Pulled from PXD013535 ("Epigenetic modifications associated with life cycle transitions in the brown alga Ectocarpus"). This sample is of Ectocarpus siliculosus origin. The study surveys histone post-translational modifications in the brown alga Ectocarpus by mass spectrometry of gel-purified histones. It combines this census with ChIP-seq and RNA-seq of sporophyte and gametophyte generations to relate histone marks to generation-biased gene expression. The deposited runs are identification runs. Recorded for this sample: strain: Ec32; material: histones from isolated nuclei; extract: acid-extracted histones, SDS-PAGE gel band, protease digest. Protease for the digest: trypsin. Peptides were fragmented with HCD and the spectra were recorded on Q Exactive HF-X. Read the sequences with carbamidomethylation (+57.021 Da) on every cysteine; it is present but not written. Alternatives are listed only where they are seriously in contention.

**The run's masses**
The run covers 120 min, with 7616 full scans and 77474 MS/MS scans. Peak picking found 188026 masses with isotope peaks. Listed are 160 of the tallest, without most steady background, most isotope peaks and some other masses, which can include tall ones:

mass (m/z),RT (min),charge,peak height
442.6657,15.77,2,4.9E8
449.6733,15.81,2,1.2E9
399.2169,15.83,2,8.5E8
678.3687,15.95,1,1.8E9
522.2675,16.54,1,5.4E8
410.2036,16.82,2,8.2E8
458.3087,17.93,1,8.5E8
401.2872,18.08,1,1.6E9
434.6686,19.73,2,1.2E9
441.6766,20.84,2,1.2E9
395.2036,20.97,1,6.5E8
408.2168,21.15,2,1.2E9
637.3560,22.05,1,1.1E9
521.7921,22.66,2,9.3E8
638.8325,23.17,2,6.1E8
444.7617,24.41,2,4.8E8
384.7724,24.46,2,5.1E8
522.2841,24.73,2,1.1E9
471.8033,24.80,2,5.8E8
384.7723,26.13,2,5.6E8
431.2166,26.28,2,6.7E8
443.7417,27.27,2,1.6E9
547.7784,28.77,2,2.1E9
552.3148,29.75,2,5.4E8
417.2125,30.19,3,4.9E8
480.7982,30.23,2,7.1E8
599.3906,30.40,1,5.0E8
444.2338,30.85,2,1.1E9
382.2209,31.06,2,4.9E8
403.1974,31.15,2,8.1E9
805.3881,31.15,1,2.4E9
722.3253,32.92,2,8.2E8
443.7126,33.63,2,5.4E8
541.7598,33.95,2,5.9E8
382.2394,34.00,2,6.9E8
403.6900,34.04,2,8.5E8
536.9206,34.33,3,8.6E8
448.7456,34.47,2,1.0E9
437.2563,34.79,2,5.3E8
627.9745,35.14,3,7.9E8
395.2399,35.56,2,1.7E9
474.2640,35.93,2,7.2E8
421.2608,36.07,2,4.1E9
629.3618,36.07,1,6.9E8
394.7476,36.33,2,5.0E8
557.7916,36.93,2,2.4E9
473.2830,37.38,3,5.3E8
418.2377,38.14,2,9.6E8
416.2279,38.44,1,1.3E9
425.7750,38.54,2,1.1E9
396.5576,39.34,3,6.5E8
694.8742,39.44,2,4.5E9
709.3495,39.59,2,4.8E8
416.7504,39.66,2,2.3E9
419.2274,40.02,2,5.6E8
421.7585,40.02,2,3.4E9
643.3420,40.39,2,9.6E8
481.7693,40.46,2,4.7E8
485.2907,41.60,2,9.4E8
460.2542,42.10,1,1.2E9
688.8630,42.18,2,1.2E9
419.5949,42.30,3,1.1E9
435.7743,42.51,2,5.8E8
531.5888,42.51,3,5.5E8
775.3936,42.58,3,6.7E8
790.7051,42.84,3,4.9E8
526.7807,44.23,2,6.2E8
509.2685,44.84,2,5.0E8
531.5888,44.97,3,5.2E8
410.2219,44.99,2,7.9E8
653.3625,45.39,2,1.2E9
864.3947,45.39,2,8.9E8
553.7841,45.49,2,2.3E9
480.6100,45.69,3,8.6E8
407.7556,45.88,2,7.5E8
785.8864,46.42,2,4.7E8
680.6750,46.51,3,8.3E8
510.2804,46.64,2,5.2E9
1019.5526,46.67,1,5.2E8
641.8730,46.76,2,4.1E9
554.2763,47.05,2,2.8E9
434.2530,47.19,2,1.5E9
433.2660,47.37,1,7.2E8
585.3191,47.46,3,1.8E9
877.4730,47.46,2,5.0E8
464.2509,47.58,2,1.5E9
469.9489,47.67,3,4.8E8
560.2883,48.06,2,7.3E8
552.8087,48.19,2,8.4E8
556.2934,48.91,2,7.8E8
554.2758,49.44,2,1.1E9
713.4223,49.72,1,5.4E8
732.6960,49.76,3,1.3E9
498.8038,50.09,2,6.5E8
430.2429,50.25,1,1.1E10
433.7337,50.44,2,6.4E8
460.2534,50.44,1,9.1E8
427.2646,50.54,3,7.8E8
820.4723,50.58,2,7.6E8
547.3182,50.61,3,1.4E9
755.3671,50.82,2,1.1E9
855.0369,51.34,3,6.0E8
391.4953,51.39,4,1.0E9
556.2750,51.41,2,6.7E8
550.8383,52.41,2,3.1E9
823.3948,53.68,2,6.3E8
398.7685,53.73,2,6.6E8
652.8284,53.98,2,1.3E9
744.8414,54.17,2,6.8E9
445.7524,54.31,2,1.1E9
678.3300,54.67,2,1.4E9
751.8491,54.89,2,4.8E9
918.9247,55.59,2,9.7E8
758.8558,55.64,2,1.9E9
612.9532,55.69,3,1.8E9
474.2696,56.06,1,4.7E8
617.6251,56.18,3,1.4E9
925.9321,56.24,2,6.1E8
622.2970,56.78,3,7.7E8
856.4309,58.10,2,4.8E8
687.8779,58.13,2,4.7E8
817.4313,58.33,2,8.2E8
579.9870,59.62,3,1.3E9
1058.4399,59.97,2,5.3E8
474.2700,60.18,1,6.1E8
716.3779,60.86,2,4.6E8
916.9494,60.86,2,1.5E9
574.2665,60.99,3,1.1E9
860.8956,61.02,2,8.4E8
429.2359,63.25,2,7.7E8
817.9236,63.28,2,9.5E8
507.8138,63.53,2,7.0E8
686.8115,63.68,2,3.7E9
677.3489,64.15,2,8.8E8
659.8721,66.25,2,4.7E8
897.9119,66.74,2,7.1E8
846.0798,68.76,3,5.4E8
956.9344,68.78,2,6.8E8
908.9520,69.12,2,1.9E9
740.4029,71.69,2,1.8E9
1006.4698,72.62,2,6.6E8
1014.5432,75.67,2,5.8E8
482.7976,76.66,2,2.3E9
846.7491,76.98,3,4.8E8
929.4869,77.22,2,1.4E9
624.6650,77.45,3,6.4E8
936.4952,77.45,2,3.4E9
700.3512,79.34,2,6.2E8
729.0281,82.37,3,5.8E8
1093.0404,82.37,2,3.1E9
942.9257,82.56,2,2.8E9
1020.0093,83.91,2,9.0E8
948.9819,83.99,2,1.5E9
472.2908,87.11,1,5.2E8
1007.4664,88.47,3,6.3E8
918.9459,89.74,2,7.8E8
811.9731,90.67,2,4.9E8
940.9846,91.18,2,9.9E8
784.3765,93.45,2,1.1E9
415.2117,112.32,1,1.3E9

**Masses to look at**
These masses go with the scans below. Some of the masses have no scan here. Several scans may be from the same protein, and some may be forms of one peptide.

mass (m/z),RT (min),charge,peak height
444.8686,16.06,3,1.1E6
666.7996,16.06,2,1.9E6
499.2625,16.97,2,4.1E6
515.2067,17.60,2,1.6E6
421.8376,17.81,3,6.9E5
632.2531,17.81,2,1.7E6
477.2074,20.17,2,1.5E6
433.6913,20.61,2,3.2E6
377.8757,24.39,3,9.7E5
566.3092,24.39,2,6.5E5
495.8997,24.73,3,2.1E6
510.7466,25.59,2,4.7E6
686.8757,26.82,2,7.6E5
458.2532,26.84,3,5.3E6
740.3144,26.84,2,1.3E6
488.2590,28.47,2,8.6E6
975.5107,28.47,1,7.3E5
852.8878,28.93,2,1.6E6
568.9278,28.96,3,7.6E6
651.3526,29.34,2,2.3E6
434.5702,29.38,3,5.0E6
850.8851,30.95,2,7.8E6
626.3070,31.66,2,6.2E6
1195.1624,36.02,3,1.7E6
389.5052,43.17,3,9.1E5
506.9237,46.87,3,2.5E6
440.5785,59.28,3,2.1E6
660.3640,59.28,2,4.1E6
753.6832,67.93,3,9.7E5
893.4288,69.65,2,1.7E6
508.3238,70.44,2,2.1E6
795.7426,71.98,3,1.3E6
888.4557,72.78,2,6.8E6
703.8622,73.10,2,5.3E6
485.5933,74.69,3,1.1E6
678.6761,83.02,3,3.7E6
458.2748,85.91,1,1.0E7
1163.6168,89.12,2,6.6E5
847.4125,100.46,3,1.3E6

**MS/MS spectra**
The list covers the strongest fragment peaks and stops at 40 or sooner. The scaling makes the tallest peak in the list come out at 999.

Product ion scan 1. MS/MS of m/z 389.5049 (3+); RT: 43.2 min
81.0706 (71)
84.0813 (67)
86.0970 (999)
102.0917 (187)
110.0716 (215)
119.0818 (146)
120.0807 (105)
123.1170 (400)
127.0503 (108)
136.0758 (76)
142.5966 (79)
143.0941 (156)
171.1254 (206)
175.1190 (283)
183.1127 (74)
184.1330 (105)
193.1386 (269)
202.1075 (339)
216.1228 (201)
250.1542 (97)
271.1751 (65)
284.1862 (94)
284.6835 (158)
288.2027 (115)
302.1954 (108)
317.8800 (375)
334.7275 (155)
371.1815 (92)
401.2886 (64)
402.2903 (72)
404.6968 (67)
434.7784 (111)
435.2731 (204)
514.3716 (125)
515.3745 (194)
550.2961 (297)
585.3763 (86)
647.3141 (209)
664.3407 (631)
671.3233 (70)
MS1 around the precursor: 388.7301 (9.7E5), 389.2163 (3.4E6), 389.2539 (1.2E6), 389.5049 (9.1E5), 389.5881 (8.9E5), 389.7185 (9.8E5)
Ion assignments: 175.1190 y1 +R, 671.3233 y4 +WYF, 404.6968 y5^2+ +H, 110.0716 H immonium, 120.0807 F immonium, 136.0758 Y immonium
Top hit: GDGEHWYFR (prob. 60%)
Protein: Hypoxia-inducible factor 1 alpha inhibitor (Hypoxia-inducible factor asparagine hydroxylase) (Esi_0153_0005, D7FL26), if the peptide is right

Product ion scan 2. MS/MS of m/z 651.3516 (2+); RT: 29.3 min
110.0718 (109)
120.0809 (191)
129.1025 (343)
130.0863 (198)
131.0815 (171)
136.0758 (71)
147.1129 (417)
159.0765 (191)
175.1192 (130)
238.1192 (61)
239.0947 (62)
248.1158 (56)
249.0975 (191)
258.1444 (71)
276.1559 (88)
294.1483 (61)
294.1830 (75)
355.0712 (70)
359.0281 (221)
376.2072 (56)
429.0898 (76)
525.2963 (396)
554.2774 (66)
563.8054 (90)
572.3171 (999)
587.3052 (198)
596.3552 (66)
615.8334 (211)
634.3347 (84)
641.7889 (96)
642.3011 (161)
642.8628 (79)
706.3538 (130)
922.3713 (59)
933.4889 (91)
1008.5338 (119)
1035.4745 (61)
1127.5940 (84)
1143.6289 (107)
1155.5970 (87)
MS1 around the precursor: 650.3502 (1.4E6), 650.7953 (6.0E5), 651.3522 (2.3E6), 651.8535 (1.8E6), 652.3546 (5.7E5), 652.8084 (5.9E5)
Ion assignments: 147.1129 y1 +K, 294.1830 y2 +F, 706.3538 y8, 933.4889 y10 +AR, 1143.6289 y12 +PL, 572.3171 y12^2+, 615.8334 y13^2+ +S, 159.0765 b2 +AS, 596.3552 b6, 1008.5338 b12, 1155.5970 b13 +F, 129.1025 y1-H2O, 130.0863 y1-NH3, 563.8054 y12-NH3^2+, 238.1192 b3-H2O, 131.0815 a2, 1127.5940 a13, 120.0809 F immonium
Top hit: ASPLARPSGGGGFK (prob. 90%)
Protein: W2 domain-containing protein (Esi_0163_0043, D7FM33)

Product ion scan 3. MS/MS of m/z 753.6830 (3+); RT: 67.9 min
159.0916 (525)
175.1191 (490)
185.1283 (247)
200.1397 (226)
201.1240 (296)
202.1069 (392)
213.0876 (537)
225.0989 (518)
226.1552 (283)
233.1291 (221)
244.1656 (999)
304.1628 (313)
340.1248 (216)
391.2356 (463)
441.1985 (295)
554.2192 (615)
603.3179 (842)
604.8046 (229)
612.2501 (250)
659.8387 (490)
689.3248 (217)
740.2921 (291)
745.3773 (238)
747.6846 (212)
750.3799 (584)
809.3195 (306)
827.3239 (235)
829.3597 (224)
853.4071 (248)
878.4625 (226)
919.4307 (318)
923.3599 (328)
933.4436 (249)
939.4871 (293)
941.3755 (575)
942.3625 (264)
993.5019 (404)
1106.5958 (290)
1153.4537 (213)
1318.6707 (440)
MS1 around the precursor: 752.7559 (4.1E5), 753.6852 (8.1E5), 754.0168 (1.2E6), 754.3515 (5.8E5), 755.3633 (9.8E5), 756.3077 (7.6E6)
Ion assignments: 244.1656 y2 +PK, 391.2356 y3 +F, 603.3179 y5 +PD, 750.3799 y6 +F, 878.4625 y7 +K, 993.5019 y8 +D, 1106.5958 y9 +L, 1318.6707 y11 +PD, 659.8387 y11^2+, 853.4071 y14^2+ +WSN, 225.0989 b2 +HS, 340.1248 b3 +D, 554.2192 b5 +VD, 740.2921 b6 +W, 827.3239 b7 +S, 941.3755 b8 +N, 1153.4537 b10 +PD, 226.1552 y2-H2O, 809.3195 b7-H2O, 923.3599 b8-H2O, 747.6846 prec-H2O^3+, 213.0876 int PD, 441.1985 int PDLD, 159.0916 W immonium
Top hit: HSDVDWSNPDLDKFPDFPK (prob. 99%)
Protein: Hypoxia-inducible factor 1 alpha inhibitor (Hypoxia-inducible factor asparagine hydroxylase) (Esi_0153_0005, D7FL26)

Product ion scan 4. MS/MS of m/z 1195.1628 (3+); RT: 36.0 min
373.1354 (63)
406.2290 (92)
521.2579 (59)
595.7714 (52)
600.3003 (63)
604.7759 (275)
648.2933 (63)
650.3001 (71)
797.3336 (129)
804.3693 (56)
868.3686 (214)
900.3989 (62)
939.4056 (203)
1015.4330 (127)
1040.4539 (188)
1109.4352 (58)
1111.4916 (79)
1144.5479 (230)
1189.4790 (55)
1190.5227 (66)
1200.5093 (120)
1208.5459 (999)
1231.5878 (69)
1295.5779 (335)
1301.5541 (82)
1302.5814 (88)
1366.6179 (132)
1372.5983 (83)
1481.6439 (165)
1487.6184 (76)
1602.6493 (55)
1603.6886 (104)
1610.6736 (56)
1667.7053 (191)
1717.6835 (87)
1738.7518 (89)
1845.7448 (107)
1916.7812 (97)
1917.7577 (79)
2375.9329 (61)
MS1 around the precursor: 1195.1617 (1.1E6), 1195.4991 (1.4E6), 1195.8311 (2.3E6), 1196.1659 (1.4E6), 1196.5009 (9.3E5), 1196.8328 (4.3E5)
Ion assignments: 406.2290 y4, 521.2579 y5 +D, 650.3001 y6 +E, 797.3336 y7 +M[Oxidation], 868.3686 y8 +A, 939.4056 y9 +A, 1040.4539 y10 +T, 1111.4916 y11 +A, 1208.5459 y12 +P, 604.7759 y12^2+, 1295.5779 y13 +S, 648.2933 y13^2+, 1366.6179 y14 +A, 1481.6439 y15 +D, 1610.6736 y16 +E, 1667.7053 y17 +G, 1738.7518 y18 +A, 600.3003 b6, 900.3989 b10, 1015.4330 b11 +D, 1200.5093 b14 +GGA, 1301.5541 b15 +T, 1372.5983 b16 +A, 1487.6184 b17 +D, 1602.6493 b18 +D, 1717.6835 b19 +D, 1845.7448 b21 +GA, 1916.7812 b22 +A, 1109.4352 b25^2+ +GED, 2375.9329 b27 +AS, 804.3693 y8-CH4SO, 1144.5479 y12-CH4SO, 1190.5227 y12-H2O, 595.7714 y12-H2O^2+, 1189.4790 prec-NH3^3+, 373.1354 int AGED
Top hit: SSKPAEGGGEDGGATADDDGAAGEDASPATAAM[Oxidation]EDGTTK (prob. 99%)
Protein: W2 domain-containing protein (Esi_0163_0043, D7FM33)

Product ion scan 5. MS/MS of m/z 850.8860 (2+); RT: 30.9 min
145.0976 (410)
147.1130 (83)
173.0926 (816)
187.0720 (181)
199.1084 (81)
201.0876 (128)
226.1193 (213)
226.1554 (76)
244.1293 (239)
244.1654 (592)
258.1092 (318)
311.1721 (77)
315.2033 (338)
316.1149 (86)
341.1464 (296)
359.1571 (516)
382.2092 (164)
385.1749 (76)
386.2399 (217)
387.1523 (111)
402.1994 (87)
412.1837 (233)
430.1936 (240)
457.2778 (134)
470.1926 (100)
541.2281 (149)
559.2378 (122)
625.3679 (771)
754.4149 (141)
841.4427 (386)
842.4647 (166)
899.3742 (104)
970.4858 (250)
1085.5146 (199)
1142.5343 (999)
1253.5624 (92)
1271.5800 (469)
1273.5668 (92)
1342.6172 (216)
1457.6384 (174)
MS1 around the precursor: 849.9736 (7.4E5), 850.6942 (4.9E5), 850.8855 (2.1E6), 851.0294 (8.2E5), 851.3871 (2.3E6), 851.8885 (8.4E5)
Ion assignments: 147.1130 y1 +K, 244.1654 y2 +P, 315.2033 y3 +A, 386.2399 y4 +A, 457.2778 y5 +A, 625.3679 y7 +PA, 754.4149 y8 +E, 841.4427 y9 +S, 970.4858 y10 +E, 1085.5146 y11 +D, 1142.5343 y12 +G, 1271.5800 y13 +E, 1342.6172 y14 +A, 1457.6384 y15 +D, 173.0926 b2 +TA, 244.1293 b3 +A, 359.1571 b4 +D, 430.1936 b5 +A, 559.2378 b6 +E, 226.1554 y2-H2O, 1253.5624 y13-H2O, 226.1193 b3-H2O, 341.1464 b4-H2O, 412.1837 b5-H2O, 541.2281 b6-H2O, 145.0976 a2, 402.1994 a5, 187.0720 int AD, 201.0876 int AE, 258.1092 int AAD, 311.1721 int PAAA, 316.1149 int DAE, 382.2092 int PAAAA, 385.1749 int SEPA, 387.1523 int ADAE
Top hit: TAADAEGDESEPAAAAPK (prob. 99%)
Protein: W2 domain-containing protein (Esi_0163_0043, D7FM33)

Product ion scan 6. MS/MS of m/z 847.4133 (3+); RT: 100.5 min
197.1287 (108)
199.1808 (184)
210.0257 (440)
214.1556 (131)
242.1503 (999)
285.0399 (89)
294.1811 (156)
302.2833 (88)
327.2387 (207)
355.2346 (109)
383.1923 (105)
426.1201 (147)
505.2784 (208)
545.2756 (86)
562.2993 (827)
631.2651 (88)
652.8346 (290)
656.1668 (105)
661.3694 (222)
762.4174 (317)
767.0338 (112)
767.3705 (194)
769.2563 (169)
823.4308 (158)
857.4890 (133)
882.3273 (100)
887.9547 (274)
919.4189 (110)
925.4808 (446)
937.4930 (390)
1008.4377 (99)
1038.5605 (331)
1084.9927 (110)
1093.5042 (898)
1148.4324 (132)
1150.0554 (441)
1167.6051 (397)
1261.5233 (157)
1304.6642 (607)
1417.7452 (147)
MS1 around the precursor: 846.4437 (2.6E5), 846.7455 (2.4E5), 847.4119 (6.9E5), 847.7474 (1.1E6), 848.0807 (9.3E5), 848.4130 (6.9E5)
Ion assignments: no assignments
Top hit: no reliable match

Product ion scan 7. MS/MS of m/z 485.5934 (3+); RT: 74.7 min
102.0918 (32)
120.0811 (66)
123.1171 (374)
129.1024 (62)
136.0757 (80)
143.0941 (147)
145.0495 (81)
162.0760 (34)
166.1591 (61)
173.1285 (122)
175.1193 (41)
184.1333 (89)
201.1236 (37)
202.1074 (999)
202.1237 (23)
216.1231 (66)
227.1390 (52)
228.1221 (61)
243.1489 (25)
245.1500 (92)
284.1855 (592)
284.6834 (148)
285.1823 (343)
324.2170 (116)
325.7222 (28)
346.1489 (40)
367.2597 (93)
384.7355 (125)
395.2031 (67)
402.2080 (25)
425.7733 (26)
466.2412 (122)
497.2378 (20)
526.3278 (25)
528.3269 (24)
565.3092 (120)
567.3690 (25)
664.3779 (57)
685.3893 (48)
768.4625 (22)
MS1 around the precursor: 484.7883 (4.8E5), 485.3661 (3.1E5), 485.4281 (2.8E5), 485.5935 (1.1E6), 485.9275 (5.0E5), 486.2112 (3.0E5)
Ion assignments: no assignments
Top hit: no peptide assigned

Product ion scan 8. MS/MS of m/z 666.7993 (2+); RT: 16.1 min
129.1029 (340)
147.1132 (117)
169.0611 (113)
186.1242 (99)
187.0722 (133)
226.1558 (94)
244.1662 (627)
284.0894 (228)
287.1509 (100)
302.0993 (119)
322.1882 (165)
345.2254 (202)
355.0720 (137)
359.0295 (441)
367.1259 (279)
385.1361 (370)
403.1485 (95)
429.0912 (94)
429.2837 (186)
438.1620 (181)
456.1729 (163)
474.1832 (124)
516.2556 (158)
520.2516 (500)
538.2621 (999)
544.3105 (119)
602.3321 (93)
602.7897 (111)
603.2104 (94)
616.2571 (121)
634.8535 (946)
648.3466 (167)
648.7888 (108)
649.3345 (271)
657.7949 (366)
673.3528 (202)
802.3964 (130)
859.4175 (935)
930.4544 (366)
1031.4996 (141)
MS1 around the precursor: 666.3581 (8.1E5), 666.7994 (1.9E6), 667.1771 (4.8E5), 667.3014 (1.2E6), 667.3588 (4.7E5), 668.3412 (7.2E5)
Ion assignments: 147.1132 y1 +K, 244.1662 y2 +P, 429.2837 y4 +GK, 544.3105 y5 +D, 673.3528 y6 +E, 802.3964 y7 +E, 859.4175 y8 +G, 930.4544 y9 +A, 1031.4996 y10 +T, 516.2556 y10^2+, 187.0722 b2 +EG, 302.0993 b3 +D, 403.1485 b4 +T, 474.1832 b5 +A, 129.1029 y1-H2O, 226.1558 y2-H2O, 169.0611 b2-H2O, 284.0894 b3-H2O, 385.1361 b4-H2O, 456.1729 b5-H2O, 657.7949 prec-H2O^2+, 186.1242 int GK
Top hit: EGDTAGEEDGKPK (prob. 99%)
Protein: W2 domain-containing protein (Esi_0163_0043, D7FM33)

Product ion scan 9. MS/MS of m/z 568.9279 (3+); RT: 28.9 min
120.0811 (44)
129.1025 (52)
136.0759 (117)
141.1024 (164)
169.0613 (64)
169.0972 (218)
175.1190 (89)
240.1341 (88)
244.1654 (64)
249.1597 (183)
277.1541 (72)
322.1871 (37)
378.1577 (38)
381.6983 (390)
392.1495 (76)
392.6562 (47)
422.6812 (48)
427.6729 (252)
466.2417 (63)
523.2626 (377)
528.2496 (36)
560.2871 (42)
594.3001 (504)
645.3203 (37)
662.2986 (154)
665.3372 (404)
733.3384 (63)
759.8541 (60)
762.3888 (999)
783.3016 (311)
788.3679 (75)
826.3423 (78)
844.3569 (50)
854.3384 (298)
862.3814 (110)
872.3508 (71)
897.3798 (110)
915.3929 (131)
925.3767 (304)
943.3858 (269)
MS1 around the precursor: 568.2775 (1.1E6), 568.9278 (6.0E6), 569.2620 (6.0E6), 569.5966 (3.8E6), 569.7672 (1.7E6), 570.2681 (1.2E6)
Ion assignments: 175.1190 y1 +R, 466.2417 y4 +GFS, 523.2626 y5 +G, 594.3001 y6 +A, 665.3372 y7 +A, 762.3888 y8 +P, 381.6983 y8^2+, 645.3203 y13^2+, 759.8541 y16^2+ +GGD, 788.3679 y17^2+ +G, 872.3508 b9, 943.3858 b10 +A, 169.0613 b2-H2O, 783.3016 b8-H2O, 854.3384 b9-H2O, 427.6729 b9-H2O^2+, 925.3767 b10-H2O, 844.3569 a9, 915.3929 a10, 141.1024 int AP-CO, 169.0972 int AP, 240.1341 int AAP, 120.0811 F immonium
Top hit: EGGGDDRNAAPAAGGFSR (prob. 99%)
Protein: W2 domain-containing protein (Esi_0163_0043, D7FM33)

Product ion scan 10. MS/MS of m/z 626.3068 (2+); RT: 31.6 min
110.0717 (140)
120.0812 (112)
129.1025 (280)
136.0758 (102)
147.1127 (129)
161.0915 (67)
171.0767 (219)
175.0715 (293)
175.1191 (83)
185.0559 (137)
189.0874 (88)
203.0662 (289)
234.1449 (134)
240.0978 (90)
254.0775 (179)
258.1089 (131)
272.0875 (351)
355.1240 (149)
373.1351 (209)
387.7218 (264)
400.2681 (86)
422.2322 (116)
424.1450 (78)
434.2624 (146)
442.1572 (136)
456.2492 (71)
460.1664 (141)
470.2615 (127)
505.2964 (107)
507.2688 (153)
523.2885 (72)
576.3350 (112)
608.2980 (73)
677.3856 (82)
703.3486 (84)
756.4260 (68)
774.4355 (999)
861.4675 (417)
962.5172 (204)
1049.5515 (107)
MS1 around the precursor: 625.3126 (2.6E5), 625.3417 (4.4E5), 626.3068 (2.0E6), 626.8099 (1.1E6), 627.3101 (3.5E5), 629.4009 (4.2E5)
Ion assignments: 147.1127 y1 +K, 234.1449 y2 +S, 434.2624 y4 +SL, 505.2964 y5 +A, 576.3350 y6 +A, 677.3856 y7 +T, 774.4355 y8 +P, 387.7218 y8^2+, 861.4675 y9 +S, 962.5172 y10 +T, 1049.5515 y11 +S, 203.0662 b2 +DS, 129.1025 y1-H2O, 756.4260 y8-H2O, 422.2322 y9-H2O^2+, 185.0559 b2-H2O, 272.0875 b3-H2O, 373.1351 b4-H2O, 460.1664 b5-H2O, 175.0715 a2, 161.0915 int ST-CO, 171.0767 int ST-H2O, 189.0874 int ST
Top hit: DSSTSPTAASLSK (prob. 99%)
Protein: W2 domain-containing protein (Esi_0163_0043, D7FM33)

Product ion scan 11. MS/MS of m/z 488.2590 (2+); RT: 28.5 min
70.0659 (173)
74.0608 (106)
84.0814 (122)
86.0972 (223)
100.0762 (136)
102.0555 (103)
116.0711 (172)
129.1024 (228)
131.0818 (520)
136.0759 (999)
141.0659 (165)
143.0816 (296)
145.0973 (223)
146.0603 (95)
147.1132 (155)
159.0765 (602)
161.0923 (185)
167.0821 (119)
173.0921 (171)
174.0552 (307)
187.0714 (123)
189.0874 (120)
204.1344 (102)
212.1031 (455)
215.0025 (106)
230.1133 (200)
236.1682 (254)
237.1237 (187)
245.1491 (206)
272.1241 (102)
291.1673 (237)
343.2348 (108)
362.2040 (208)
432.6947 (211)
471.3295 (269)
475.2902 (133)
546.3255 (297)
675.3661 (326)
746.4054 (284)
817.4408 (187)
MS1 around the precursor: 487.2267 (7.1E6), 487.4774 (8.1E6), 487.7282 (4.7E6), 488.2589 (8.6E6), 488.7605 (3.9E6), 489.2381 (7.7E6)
Ion assignments: 147.1132 y1 +K, 204.1344 y2 +G, 291.1673 y3 +S, 362.2040 y4 +A, 475.2902 y5 +L, 546.3255 y6 +A, 675.3661 y7 +E, 746.4054 y8 +A, 817.4408 y9 +A, 159.0765 b2 +AS, 230.1133 b3 +A, 129.1024 y1-H2O, 141.0659 b2-H2O, 212.1031 b3-H2O, 131.0818 a2, 143.0816 int AA, 272.1241 int AAE, 84.0814 K-NH3 immonium, 86.0972 L/I immonium, 102.0555 E immonium
Top hit: ASAAEALASGK (prob. 99%)
Protein: W2 domain-containing protein (Esi_0163_0043, D7FM33)

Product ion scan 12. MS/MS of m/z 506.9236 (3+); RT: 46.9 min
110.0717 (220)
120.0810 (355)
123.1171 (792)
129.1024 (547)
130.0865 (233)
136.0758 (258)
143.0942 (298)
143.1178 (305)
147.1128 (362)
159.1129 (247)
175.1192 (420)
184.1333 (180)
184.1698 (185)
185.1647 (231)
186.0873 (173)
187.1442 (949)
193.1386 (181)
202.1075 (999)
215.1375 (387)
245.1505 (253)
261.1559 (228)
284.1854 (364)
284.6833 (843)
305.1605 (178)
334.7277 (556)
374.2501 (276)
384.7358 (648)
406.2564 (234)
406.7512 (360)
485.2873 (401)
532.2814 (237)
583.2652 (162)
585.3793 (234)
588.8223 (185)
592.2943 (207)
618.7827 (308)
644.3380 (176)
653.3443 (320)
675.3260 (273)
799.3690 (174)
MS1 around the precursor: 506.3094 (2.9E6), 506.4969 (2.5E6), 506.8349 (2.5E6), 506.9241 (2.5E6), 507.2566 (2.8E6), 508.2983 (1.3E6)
Ion assignments: 147.1128 y1 +K, 592.2943 y5, 186.0873 b2 +AN, 129.1024 y1-H2O, 130.0865 y1-NH3, 120.0810 F immonium
Top hit: ANPFGAAQAVDTTQK (prob. 60%)
Protein: W2 domain-containing protein (Esi_0163_0043, D7FM33), if the peptide is right

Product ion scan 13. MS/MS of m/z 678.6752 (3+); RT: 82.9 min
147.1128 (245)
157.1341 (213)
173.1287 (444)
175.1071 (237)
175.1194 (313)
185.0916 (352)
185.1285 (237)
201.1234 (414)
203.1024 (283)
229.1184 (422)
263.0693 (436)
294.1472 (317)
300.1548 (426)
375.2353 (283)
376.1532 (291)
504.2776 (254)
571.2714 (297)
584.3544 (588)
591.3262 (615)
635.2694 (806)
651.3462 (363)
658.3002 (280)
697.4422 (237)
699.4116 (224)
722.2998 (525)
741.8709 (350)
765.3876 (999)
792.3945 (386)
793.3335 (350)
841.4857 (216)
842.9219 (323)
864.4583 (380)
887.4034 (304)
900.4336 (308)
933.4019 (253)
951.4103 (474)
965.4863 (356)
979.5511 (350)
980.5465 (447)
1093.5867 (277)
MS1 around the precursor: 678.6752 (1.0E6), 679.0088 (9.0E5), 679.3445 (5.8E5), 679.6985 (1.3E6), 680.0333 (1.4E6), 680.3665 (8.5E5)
Ion assignments: 147.1128 y1 +K, 294.1472 y2 +M[Oxidation], 635.2694 y5 +PED, 722.2998 y6 +S, 793.3335 y7 +A, 951.4103 y9 +GT, 203.1024 b2 +TT, 699.4116 b8, 841.4857 b10 +AA, 571.2714 y5-CH4SO, 658.3002 y6-CH4SO, 887.4034 y9-CH4SO, 933.4019 y9-H2O, 185.0916 b2-H2O, 175.1071 a2
Top hit: TTAGALLAAALEGTASPEDM[Oxidation]K (prob. 90%)
Protein: W2 domain-containing protein (Esi_0163_0043, D7FM33)
Looks chimeric with: LDALNGLDEGATVNFESLR/3 at m/z 678.68, with 175.1194 y1, 229.1184 b2, 300.1548 b3, 375.2353 y3, 504.2776 y4, 651.3462 y5, 765.3876 y6, 864.4583 y7

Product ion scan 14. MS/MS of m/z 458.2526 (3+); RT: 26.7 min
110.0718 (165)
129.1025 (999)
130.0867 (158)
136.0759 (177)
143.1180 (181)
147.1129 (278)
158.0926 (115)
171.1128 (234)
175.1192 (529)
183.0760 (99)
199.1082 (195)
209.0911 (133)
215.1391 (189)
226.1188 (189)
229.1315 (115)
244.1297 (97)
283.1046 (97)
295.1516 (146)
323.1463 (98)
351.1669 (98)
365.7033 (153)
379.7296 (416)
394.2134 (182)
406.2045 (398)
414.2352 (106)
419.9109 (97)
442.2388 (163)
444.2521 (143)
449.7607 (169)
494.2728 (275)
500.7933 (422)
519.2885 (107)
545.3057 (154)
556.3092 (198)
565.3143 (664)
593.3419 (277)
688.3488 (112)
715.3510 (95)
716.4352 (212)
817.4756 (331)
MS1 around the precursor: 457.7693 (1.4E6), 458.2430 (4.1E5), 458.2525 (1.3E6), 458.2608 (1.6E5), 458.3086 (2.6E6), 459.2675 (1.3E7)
Ion assignments: 175.1192 y1 +R, 545.3057 y5, 379.7296 y7^2+ +AK[Methyl], 444.2521 y8^2+ +E, 500.7933 y9^2+ +I, 565.3143 y10^2+ +E, 419.9109 y11^3+ +K, 244.1297 b2 +DK, 158.0926 y1-NH3, 229.1315 y2-NH3, 556.3092 y10-H2O^2+, 226.1188 b2-H2O
Top hit: DKEIEAK[Methyl]VEAAR (prob. 80%)
Protein: W2 domain-containing protein (Esi_0163_0043, D7FM33), if the peptide is right

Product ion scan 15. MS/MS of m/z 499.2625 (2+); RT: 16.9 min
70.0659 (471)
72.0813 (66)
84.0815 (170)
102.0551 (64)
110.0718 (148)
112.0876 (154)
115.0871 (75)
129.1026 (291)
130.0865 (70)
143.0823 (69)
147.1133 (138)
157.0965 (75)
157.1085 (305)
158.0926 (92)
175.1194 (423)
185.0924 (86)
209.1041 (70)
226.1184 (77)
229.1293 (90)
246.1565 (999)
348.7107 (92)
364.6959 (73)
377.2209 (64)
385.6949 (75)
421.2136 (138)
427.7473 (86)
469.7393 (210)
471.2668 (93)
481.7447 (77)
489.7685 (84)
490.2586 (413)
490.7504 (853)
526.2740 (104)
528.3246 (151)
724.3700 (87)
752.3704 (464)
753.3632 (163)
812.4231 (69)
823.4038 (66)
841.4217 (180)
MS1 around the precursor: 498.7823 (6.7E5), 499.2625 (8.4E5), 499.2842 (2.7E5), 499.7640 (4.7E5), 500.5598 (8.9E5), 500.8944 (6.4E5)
Ion assignments: 175.1194 y1 +R, 246.1565 y2 +A, 841.4217 y9, 421.2136 y9^2+, 526.2740 b6, 752.3704 b8 +PE, 823.4038 b9 +A, 157.1085 y1-H2O, 158.0926 y1-NH3, 229.1293 y2-NH3, 490.2586 prec-H2O^2+, 490.7504 prec-NH3^2+, 157.0965 int SP-CO, 185.0924 int SP, 226.1184 int PGA, 70.0659 P immonium, 102.0551 E immonium, 112.0876 R-NH3 immonium
Top hit: RPGAGSPEAR (prob. 90%)
Protein: W2 domain-containing protein (Esi_0163_0043, D7FM33)

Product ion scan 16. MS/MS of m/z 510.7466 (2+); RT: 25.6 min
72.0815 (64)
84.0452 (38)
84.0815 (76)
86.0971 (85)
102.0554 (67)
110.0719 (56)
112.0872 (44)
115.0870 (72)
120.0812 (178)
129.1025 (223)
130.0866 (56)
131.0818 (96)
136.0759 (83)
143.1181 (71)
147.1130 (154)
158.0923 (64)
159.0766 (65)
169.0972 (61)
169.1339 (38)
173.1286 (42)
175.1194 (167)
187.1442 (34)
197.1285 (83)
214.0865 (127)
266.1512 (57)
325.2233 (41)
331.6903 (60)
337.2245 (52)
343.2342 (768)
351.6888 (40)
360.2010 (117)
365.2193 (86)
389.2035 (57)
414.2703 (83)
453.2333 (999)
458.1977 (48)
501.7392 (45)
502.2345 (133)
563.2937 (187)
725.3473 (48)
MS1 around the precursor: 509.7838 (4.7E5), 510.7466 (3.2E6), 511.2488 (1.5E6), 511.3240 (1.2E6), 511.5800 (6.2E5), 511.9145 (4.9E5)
Ion assignments: 175.1194 y1 +R, 563.2937 y5, 360.2010 y6^2+ +R, 453.2333 y8^2+ +GE, 458.1977 b4, 158.0923 y1-NH3, 351.6888 y6-NH3^2+, 501.7392 prec-H2O^2+, 502.2345 prec-NH3^2+, 84.0452 E-H2O immonium, 102.0554 E immonium, 112.0872 R-NH3 immonium, 120.0812 F immonium
Top hit: DGERPSFGR (prob. 99%)
Protein: W2 domain-containing protein (Esi_0163_0043, D7FM33)

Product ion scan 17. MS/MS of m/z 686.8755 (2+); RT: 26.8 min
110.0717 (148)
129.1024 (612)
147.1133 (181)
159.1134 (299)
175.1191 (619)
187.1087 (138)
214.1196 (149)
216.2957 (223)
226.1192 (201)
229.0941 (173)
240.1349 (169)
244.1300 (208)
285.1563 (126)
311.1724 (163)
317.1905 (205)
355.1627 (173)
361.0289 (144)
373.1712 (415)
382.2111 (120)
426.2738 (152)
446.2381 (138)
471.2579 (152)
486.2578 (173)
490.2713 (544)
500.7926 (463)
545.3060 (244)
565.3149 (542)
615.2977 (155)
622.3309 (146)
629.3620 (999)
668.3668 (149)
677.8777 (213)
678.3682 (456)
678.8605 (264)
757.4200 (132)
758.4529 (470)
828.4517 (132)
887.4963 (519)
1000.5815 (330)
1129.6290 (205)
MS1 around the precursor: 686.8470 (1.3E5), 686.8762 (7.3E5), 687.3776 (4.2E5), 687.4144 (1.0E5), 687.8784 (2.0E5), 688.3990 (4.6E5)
Ion assignments: 175.1191 y1 +R, 317.1905 y3 +AA, 446.2381 y4 +E, 545.3060 y5 +V, 758.4529 y7 +AK[Methyl], 887.4963 y8 +E, 1000.5815 y9 +I, 500.7926 y9^2+, 1129.6290 y10 +E, 565.3149 y10^2+, 629.3620 y11^2+ +K, 244.1300 b2 +DK, 373.1712 b3 +E, 486.2578 b4 +I, 615.2977 b5 +E, 828.4517 b7 +AK[Methyl], 226.1192 b2-H2O, 355.1627 b3-H2O, 677.8777 prec-H2O^2+, 678.3682 prec-NH3^2+
Top hit: DKEIEAK[Methyl]VEAAR (prob. 90%)
Protein: W2 domain-containing protein (Esi_0163_0043, D7FM33)

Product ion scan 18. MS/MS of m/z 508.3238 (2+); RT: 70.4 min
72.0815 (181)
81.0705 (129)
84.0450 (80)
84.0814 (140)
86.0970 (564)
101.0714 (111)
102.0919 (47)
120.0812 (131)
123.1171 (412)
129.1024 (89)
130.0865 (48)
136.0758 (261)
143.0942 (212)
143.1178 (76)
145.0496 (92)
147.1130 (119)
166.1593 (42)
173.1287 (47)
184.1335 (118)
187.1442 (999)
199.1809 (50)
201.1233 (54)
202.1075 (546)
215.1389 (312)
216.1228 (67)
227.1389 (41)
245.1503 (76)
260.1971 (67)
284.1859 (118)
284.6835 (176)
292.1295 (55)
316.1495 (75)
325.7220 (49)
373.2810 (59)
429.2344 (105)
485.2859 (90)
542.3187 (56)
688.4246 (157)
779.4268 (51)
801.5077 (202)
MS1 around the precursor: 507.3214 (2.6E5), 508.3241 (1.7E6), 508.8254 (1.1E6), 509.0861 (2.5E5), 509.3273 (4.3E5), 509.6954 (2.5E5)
Ion assignments: 147.1130 y1 +K, 260.1971 y2 +L, 373.2810 y3 +L, 688.4246 y6 +SEV, 801.5077 y7 +I, 215.1389 b2 +TL, 129.1024 y1-H2O, 130.0865 y1-NH3, 187.1442 a2, 173.1287 int IS-CO, 201.1233 int IS, 316.1495 int SEV, 429.2344 int ISEV, 72.0815 V immonium, 84.0450 E-H2O immonium, 84.0814 K-NH3 immonium, 86.0970 L/I immonium
Top hit: TLISEVLLK (prob. 99%)
Protein: Hypoxia-inducible factor 1 alpha inhibitor (Hypoxia-inducible factor asparagine hydroxylase) (Esi_0153_0005, D7FL26)

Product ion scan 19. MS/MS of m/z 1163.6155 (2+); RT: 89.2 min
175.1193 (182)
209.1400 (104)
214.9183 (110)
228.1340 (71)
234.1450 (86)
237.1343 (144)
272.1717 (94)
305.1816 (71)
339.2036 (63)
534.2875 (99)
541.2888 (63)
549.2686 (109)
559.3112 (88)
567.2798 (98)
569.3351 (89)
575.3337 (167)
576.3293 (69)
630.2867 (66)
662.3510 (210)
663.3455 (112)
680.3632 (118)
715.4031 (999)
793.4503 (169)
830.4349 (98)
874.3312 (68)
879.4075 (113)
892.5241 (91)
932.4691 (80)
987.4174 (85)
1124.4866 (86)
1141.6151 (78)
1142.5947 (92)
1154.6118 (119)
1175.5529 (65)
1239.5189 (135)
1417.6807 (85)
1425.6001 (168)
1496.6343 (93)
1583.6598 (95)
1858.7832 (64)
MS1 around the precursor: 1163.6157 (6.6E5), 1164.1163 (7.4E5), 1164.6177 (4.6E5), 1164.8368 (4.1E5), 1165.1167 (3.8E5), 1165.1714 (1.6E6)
Ion assignments: no assignments
Top hit: none found

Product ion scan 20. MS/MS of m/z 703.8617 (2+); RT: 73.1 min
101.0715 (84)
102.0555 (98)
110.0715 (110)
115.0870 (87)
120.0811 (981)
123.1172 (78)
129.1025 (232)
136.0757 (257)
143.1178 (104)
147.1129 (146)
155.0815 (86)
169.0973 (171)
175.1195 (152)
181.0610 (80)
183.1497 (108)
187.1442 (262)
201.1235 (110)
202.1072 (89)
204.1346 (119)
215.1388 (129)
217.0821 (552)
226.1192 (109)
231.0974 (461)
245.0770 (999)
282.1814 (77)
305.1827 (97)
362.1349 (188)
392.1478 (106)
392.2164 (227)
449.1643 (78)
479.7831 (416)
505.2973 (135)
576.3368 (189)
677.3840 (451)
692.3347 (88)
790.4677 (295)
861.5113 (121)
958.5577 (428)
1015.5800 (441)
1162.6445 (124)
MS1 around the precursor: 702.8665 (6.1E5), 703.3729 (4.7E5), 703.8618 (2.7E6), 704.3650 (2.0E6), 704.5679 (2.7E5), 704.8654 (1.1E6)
Ion assignments: 147.1129 y1 +K, 204.1346 y2 +G, 305.1827 y3 +T, 392.2164 y4 +S, 505.2973 y5 +L, 576.3368 y6 +A, 677.3840 y7 +T, 790.4677 y8 +L, 861.5113 y9 +A, 958.5577 y10 +P, 479.7831 y10^2+, 1015.5800 y11 +G, 1162.6445 y12 +F, 245.0770 b2 +DE, 392.1478 b3 +F, 449.1643 b4 +G, 129.1025 y1-H2O, 217.0821 a2, 155.0815 int GP, 169.0973 int PA, 187.1442 int LT-CO, 201.1235 int LS, 215.1388 int LT, 226.1192 int GPA, 282.1814 int PAL, 102.0555 E immonium, 120.0811 F immonium
Top hit: DEFGPALTALSTGK (prob. 99%)
Protein: W2 domain-containing protein (Esi_0163_0043, D7FM33)

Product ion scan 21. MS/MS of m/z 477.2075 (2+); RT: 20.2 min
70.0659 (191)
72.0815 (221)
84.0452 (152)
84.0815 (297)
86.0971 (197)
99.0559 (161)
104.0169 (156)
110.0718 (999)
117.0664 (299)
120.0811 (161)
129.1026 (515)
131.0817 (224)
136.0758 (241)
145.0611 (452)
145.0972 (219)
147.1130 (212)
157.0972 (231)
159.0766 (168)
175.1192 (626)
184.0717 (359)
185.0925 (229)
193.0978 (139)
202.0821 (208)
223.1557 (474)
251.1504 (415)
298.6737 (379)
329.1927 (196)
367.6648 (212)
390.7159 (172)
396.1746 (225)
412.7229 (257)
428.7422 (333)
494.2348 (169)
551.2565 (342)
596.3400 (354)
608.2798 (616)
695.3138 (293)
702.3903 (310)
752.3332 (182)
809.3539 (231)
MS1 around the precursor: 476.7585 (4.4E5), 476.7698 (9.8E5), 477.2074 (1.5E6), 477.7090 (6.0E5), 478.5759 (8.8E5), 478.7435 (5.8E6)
Ion assignments: 175.1192 y1 +R, 494.2348 y4 +GFD, 551.2565 y5 +G, 608.2798 y6 +G, 695.3138 y7 +S, 752.3332 y8 +G, 809.3539 y9 +G, 145.0611 b2 +GS, 202.0821 b3 +G, 367.6648 y8-H2O^2+, 396.1746 y9-H2O^2+, 184.0717 b3-H2O, 117.0664 a2, 120.0811 F immonium
Top hit: GSGGSGGGFDR (prob. 99%)
Protein: W2 domain-containing protein (Esi_0163_0043, D7FM33)

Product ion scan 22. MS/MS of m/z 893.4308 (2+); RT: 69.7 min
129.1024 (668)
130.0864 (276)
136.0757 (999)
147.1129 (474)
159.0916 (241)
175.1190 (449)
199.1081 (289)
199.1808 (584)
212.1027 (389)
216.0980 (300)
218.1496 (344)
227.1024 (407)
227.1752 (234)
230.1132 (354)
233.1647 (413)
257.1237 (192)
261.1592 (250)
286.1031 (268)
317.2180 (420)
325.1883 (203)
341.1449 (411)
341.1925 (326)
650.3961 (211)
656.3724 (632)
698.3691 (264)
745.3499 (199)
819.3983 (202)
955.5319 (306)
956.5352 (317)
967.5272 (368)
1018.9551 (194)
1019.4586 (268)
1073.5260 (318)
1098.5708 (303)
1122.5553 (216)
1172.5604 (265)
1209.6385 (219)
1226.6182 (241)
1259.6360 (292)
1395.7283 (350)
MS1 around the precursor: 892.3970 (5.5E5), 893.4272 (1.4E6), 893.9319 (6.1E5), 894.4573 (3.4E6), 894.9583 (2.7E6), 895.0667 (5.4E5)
Ion assignments: 147.1129 y1 +K, 218.1496 y2 +A, 317.2180 y3 +V, 967.5272 y9, 1098.5708 y10 +M, 1226.6182 y11 +Q, 129.1024 y1-H2O, 130.0864 y1-NH3, 286.1031 b3-H2O, 136.0757 Y immonium
Top hit: DSTQQQMGM[Oxidation]IYAVVAK (prob. 90%)
Protein: W2 domain-containing protein (Esi_0163_0043, D7FM33)

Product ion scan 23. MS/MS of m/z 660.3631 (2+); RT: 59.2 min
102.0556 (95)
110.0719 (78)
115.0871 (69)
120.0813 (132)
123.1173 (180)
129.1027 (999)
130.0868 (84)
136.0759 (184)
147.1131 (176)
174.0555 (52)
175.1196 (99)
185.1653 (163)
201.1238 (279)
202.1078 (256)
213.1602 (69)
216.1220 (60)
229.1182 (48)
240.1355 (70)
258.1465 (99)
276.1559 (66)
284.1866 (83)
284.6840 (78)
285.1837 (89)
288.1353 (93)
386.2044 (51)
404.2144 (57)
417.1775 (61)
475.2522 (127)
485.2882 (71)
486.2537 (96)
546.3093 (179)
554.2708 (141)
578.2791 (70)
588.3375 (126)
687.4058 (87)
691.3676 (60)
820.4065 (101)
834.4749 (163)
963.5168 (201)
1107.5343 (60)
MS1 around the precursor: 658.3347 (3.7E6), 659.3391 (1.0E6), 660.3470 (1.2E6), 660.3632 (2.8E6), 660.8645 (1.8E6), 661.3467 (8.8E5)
Ion assignments: 147.1131 y1 +K, 276.1559 y2 +E, 404.2144 y3 +Q, 475.2522 y4 +A, 588.3375 y5 +L, 687.4058 y6 +V, 834.4749 y7 +F, 963.5168 y8 +E, 546.3093 y9^2+ +K, 229.1182 b2 +DL, 486.2537 b4 +KE, 129.1027 y1-H2O, 130.0868 y1-NH3, 258.1465 y2-H2O, 386.2044 y3-H2O, 201.1238 a2, 102.0556 E immonium, 120.0813 F immonium
Top hit: DLKEFVLAQEK (prob. 99%)
Protein: W2 domain-containing protein (Esi_0163_0043, D7FM33)

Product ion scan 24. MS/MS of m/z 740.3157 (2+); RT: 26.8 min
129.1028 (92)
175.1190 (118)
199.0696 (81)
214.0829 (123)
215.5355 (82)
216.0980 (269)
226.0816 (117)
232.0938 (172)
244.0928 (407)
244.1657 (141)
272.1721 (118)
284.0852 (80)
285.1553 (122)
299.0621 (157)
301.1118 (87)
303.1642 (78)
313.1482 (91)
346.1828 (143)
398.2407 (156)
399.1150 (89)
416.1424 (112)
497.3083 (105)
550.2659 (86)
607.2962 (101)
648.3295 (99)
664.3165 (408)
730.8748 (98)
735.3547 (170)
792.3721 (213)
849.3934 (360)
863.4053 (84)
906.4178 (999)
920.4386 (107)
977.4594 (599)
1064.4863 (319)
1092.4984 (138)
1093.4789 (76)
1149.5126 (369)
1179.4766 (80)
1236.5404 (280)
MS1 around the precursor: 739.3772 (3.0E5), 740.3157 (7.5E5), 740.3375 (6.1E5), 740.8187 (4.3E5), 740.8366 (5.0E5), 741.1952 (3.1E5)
Ion assignments: 175.1190 y1 +R, 346.1828 y4 +GGG, 550.2659 y6 +GF, 607.2962 y7 +G, 664.3165 y8 +G, 735.3547 y9 +A, 792.3721 y10 +G, 849.3934 y11 +G, 906.4178 y12 +G, 977.4594 y13 +A, 1064.4863 y14 +S, 1236.5404 y16 +GD, 244.0928 b2 +NE, 301.1118 b3 +G, 416.1424 b4 +D, 226.0816 b2-H2O, 284.0852 b3-NH3, 399.1150 b4-NH3, 216.0980 a2
Top hit: NEGDSAGGGAGGGFGGGR (prob. 99%)
Protein: W2 domain-containing protein (Esi_0163_0043, D7FM33)

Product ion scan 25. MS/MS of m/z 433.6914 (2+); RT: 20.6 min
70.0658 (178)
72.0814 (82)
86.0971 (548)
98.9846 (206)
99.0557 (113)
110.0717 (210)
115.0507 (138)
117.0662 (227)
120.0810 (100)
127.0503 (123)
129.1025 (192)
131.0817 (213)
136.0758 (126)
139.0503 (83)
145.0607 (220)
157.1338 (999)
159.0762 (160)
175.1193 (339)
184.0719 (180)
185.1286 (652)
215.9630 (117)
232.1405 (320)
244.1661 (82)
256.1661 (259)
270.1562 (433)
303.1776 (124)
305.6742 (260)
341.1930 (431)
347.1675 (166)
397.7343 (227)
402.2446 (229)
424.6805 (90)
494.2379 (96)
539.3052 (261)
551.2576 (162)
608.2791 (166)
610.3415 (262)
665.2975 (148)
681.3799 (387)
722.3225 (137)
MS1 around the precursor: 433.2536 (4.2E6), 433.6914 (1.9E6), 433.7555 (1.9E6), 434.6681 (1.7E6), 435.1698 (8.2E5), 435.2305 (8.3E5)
Ion assignments: 175.1193 y1 +R, 232.1405 y2 +G, 347.1675 y3 +D, 494.2379 y4 +F, 551.2576 y5 +G, 608.2791 y6 +G, 665.2975 y7 +G, 722.3225 y8 +G, 145.0607 b2 +GS, 127.0503 b2-H2O, 184.0719 b3-H2O, 117.0662 a2, 120.0810 F immonium
Top hit: GSGGGGFDGR (prob. 99%)
Protein: W2 domain-containing protein (Esi_0163_0043, D7FM33)
Looks chimeric with: ALAAHVQR/2 at m/z 433.25, with 185.1286 b2, 256.1661 b3, 303.1776 y2, 402.2446 y3, 539.3052 y4, 610.3415 y5, 681.3799 y6

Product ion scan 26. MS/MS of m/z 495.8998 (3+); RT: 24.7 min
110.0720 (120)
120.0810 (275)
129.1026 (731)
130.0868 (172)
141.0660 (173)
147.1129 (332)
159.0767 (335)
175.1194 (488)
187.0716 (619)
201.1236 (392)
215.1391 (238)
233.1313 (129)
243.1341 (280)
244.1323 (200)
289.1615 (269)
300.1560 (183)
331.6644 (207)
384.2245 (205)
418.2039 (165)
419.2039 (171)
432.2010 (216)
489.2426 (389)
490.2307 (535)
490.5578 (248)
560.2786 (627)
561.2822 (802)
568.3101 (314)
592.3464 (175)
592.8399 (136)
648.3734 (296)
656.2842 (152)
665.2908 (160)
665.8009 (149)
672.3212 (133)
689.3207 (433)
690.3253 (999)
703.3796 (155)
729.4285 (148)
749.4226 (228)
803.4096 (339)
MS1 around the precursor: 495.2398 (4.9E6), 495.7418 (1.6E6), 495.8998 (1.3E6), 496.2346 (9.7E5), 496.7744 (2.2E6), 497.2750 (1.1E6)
Ion assignments: 175.1194 y1 +R, 331.6644 y5^2+, 665.2908 y11^2+, 656.2842 b11^2+, 490.2307 prec-NH3^3+, 120.0810 F immonium
Top hit: RFGSNFDRDSER (prob. 90%)
Protein: W2 domain-containing protein (Esi_0163_0043, D7FM33)

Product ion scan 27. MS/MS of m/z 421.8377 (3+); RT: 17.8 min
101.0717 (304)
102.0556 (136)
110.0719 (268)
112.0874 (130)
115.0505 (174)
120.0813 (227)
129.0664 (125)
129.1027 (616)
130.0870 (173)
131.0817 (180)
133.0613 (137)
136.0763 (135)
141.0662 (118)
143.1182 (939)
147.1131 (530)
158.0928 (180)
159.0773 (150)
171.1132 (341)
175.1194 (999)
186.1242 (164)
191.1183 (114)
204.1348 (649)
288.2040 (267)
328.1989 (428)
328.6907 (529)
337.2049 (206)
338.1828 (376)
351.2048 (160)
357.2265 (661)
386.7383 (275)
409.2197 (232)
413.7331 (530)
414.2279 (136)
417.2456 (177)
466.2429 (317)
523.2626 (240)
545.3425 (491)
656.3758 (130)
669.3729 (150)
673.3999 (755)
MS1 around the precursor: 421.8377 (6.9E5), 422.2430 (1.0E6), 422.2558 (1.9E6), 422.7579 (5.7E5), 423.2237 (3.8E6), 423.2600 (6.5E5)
Ion assignments: 175.1194 y1 +R, 338.1828 y2 +Y, 409.2197 y3 +A, 466.2429 y4 +G, 523.2626 y5 +G, 158.0928 y1-NH3, 110.0719 H immonium, 112.0874 R-NH3 immonium, 136.0763 Y immonium
Top hit: DSHDDGGGGGAYR (prob. 90%)
Protein: W2 domain-containing protein (Esi_0163_0043, D7FM33)

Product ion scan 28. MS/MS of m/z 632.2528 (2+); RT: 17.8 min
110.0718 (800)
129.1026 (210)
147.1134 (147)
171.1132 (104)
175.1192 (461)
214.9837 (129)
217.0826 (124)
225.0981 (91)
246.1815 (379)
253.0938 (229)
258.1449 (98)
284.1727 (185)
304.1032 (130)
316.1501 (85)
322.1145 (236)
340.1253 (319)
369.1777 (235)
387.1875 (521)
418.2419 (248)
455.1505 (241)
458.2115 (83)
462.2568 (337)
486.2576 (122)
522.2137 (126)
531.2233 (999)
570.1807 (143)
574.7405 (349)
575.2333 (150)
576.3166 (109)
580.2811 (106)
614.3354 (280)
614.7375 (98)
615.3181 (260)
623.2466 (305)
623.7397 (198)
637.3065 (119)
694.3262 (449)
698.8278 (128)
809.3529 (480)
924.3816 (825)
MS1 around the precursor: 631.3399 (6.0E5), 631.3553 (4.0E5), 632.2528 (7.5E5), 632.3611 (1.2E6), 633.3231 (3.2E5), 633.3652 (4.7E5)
Ion assignments: 175.1192 y1 +R, 580.2811 y6, 637.3065 y7 +G, 694.3262 y8 +G, 809.3529 y9 +D, 924.3816 y10 +D, 531.2233 y11^2+ +H, 574.7405 y12^2+ +S, 340.1253 b3 +DSH, 455.1505 b4 +D, 570.1807 b5 +D, 522.2137 y11-H2O^2+, 322.1145 b3-H2O, 623.2466 prec-H2O^2+, 623.7397 prec-NH3^2+, 225.0981 int SH, 253.0938 int HD, 110.0718 H immonium
Top hit: DSHDDGGGGGAYR (prob. 99%)
Protein: W2 domain-containing protein (Esi_0163_0043, D7FM33)

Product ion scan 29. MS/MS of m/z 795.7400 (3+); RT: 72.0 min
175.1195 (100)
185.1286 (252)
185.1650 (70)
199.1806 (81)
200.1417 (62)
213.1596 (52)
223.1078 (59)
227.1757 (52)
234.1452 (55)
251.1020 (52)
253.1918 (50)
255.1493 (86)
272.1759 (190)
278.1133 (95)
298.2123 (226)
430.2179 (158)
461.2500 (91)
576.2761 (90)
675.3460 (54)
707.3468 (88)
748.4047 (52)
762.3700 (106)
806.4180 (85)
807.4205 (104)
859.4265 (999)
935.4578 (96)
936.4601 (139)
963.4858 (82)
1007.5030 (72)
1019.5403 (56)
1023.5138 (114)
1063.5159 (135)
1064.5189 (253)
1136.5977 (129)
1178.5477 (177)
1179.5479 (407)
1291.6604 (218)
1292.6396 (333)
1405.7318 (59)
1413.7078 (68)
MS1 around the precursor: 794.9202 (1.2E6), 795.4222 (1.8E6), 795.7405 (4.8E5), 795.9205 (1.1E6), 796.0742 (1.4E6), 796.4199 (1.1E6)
Ion assignments: 175.1195 y1 +R, 461.2500 y5, 576.2761 y6 +D, 675.3460 y7 +V, 762.3700 y8 +S, 859.4265 y9 +P, 430.2179 y9^2+, 251.1020 b2 +YS, 1023.5138 b9, 1136.5977 b10 +L, 1413.7078 b12 +YN, 707.3468 b12^2+, 223.1078 a2, 748.4047 int PFILYN
Top hit: YSSAEKPFILYNIPSVDAASGR (prob. 90%)
Protein: Hypoxia-inducible factor 1 alpha inhibitor (Hypoxia-inducible factor asparagine hydroxylase) (Esi_0153_0005, D7FL26)

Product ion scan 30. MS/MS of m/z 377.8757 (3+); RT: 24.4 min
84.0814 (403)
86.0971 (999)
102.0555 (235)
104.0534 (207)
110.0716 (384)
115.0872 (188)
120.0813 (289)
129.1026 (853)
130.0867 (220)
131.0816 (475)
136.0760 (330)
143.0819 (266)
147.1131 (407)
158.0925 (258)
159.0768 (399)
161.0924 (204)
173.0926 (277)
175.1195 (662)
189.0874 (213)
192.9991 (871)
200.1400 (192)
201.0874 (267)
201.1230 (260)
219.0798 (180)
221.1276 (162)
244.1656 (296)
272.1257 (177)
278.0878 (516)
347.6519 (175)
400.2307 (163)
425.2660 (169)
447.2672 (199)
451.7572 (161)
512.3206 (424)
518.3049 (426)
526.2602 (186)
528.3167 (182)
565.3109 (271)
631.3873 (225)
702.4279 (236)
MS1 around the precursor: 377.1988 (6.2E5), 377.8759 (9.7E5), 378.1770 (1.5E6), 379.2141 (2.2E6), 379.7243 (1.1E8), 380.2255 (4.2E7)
Relative to scan 11, the neutral mass is about 156.10 Da heavier. Shared peaks include that scan's b2. Shifted by that mass: that scan's y3 to 447.2672 (y4 here), y4 to 518.3049 (y5 here), y5 to 631.3873 (y6 here), y6 to 702.4279 (y7 here).
Ion assignments: 175.1195 y1 +R, 447.2672 y4 +SGK, 518.3049 y5 +A, 631.3873 y6 +L, 702.4279 y7 +A, 451.7572 y9^2+ +AE, 159.0768 b2 +AS, 158.0925 y1-NH3, 131.0816 a2, 272.1257 int AAE, 84.0814 K-NH3 immonium, 86.0971 L/I immonium, 102.0555 E immonium
Top hit: ASAAEALASGKR (prob. 99%)
Protein: W2 domain-containing protein (Esi_0163_0043, D7FM33)

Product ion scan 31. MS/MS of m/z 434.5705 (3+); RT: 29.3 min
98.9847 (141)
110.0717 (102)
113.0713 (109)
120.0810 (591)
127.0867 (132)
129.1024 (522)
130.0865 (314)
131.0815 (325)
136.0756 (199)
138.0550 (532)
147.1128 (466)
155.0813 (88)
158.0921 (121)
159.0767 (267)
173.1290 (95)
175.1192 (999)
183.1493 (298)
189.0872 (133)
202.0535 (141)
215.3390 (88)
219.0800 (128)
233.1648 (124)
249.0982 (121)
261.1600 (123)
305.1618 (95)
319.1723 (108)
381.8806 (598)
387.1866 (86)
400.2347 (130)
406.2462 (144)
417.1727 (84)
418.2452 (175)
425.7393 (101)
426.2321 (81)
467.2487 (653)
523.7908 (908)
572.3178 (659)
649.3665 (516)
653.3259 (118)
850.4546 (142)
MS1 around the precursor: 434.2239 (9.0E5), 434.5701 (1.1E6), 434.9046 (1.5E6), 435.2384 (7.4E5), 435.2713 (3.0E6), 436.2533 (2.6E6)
Same neutral mass as scan 2, at another charge and at about the same time. The peaks in common include scan 2's b2, y1 and y12^2+.
Ion assignments: 147.1128 y1 +K, 467.2487 y10^2+, 523.7908 y11^2+ +L, 572.3178 y12^2+ +P, 381.8806 y12^3+, 159.0767 b2 +AS, 129.1024 y1-H2O, 130.0865 y1-NH3, 131.0815 a2, 120.0810 F immonium
Top hit: ASPLARPSGGGGFK (prob. 90%)
Protein: W2 domain-containing protein (Esi_0163_0043, D7FM33)

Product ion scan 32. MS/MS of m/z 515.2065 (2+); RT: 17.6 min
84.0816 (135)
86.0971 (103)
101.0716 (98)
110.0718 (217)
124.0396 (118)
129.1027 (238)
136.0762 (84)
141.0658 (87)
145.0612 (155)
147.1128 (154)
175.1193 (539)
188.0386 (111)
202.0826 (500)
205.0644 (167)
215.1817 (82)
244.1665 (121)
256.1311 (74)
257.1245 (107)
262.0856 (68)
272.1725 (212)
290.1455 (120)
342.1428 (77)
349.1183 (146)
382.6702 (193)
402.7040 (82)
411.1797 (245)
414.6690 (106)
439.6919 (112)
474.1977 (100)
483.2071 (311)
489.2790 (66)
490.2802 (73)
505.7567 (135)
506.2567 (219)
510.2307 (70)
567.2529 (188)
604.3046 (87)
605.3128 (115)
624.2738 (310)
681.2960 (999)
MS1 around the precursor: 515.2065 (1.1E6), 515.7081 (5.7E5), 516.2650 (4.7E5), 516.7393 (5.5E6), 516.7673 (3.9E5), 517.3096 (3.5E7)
Ion assignments: 175.1193 y1 +R, 290.1455 y2 +D, 510.2307 y4 +GY, 567.2529 y5 +G, 624.2738 y6 +G, 681.2960 y7 +G, 414.6690 y8^2+ +M[Oxidation], 145.0612 b2 +SG, 202.0826 b3 +G, 349.1183 b4 +M[Oxidation], 382.6702 y8-CH4SO^2+, 342.1428 b5-CH4SO, 483.2071 prec-CH4SO^2+, 205.0644 int GM[Oxidation], 262.0856 int GGM[Oxidation], 136.0762 Y immonium
Top hit: SGGM[Oxidation]GGGGYDR (prob. 99%)
Protein: W2 domain-containing protein (Esi_0163_0043, D7FM33)

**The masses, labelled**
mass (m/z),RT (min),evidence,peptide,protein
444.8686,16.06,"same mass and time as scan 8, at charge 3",EGDTAGEEDGKPK,W2 domain-containing protein (D7FM33)
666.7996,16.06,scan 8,EGDTAGEEDGKPK,W2 domain-containing protein (D7FM33)
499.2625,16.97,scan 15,RPGAGSPEAR,W2 domain-containing protein (D7FM33)
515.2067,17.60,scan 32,SGGM[Oxidation]GGGGYDR,W2 domain-containing protein (D7FM33)
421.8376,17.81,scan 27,DSHDDGGGGGAYR,W2 domain-containing protein (D7FM33)
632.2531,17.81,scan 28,DSHDDGGGGGAYR,W2 domain-containing protein (D7FM33)
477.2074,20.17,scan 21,GSGGSGGGFDR,W2 domain-containing protein (D7FM33)
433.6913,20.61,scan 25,GSGGGGFDGR,W2 domain-containing protein (D7FM33)
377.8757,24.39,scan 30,ASAAEALASGKR,W2 domain-containing protein (D7FM33)
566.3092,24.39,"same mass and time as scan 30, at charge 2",ASAAEALASGKR,W2 domain-containing protein (D7FM33)
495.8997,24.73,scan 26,RFGSNFDRDSER,W2 domain-containing protein (D7FM33)
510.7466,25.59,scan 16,DGERPSFGR,W2 domain-containing protein (D7FM33)
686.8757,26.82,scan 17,DKEIEAK[Methyl]VEAAR,W2 domain-containing protein (D7FM33)
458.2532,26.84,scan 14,DKEIEAK[Methyl]VEAAR (uncertain),"W2 domain-containing protein (D7FM33), if the peptide is right"
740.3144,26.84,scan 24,NEGDSAGGGAGGGFGGGR,W2 domain-containing protein (D7FM33)
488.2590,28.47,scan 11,ASAAEALASGK,W2 domain-containing protein (D7FM33)
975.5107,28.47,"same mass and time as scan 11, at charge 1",ASAAEALASGK,W2 domain-containing protein (D7FM33)
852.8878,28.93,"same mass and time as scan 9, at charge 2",EGGGDDRNAAPAAGGFSR,W2 domain-containing protein (D7FM33)
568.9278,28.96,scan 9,EGGGDDRNAAPAAGGFSR,W2 domain-containing protein (D7FM33)
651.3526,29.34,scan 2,ASPLARPSGGGGFK,W2 domain-containing protein (D7FM33)
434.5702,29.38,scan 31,ASPLARPSGGGGFK,W2 domain-containing protein (D7FM33)
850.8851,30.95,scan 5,TAADAEGDESEPAAAAPK,W2 domain-containing protein (D7FM33)
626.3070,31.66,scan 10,DSSTSPTAASLSK,W2 domain-containing protein (D7FM33)
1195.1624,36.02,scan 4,SSKPAEGGGEDGGATADDDGAAGEDASPATAAM[Oxidation]EDGTTK,W2 domain-containing protein (D7FM33)
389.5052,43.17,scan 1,GDGEHWYFR (uncertain),"Hypoxia-inducible factor 1 alpha inhibitor (Hypoxia-inducible factor asparagine hydroxylase) (D7FL26), if the peptide is right"
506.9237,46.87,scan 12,ANPFGAAQAVDTTQK (uncertain),"W2 domain-containing protein (D7FM33), if the peptide is right"
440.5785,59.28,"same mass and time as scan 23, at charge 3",DLKEFVLAQEK,W2 domain-containing protein (D7FM33)
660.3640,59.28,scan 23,DLKEFVLAQEK,W2 domain-containing protein (D7FM33)
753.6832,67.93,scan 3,HSDVDWSNPDLDKFPDFPK,Hypoxia-inducible factor 1 alpha inhibitor (Hypoxia-inducible factor asparagine hydroxylase) (D7FL26)
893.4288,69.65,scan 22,DSTQQQMGM[Oxidation]IYAVVAK,W2 domain-containing protein (D7FM33)
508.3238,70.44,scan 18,TLISEVLLK,Hypoxia-inducible factor 1 alpha inhibitor (Hypoxia-inducible factor asparagine hydroxylase) (D7FL26)
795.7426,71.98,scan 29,YSSAEKPFILYNIPSVDAASGR,Hypoxia-inducible factor 1 alpha inhibitor (Hypoxia-inducible factor asparagine hydroxylase) (D7FL26)
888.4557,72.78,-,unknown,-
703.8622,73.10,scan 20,DEFGPALTALSTGK,W2 domain-containing protein (D7FM33)
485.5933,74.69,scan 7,unknown,-
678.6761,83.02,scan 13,TTAGALLAAALEGTASPEDM[Oxidation]K,W2 domain-containing protein (D7FM33)
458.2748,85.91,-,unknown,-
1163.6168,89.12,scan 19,unknown,-
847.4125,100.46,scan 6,unknown,-

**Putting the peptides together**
- Scans 2, 4, 5, 8, 9, 10, 11, 13, 15, 16, 17, 20, 21, 22, 23, 24, 25, 26, 27, 28, 30, 31 and 32: 21 peptides of W2 domain-containing protein (Esi_0163_0043, D7FM33). These scans cover residues 83-94, 107-176, 192-209, 218-227, 234-242, 244-261, 282-293, 328-338, 360-370, 389-425, 429-441, 486-497, 500-510, 512-532 and 537-566 of its 639 residues. Scans 12 and 14 may belong here too.
- Scans 3, 18 and 29: 3 peptides of Hypoxia-inducible factor 1 alpha inhibitor (Hypoxia-inducible factor asparagine hydroxylase) (Esi_0153_0005, D7FL26). These scans cover residues 545-566 and 740-767 of its 829 residues. Scan 1 may belong here too.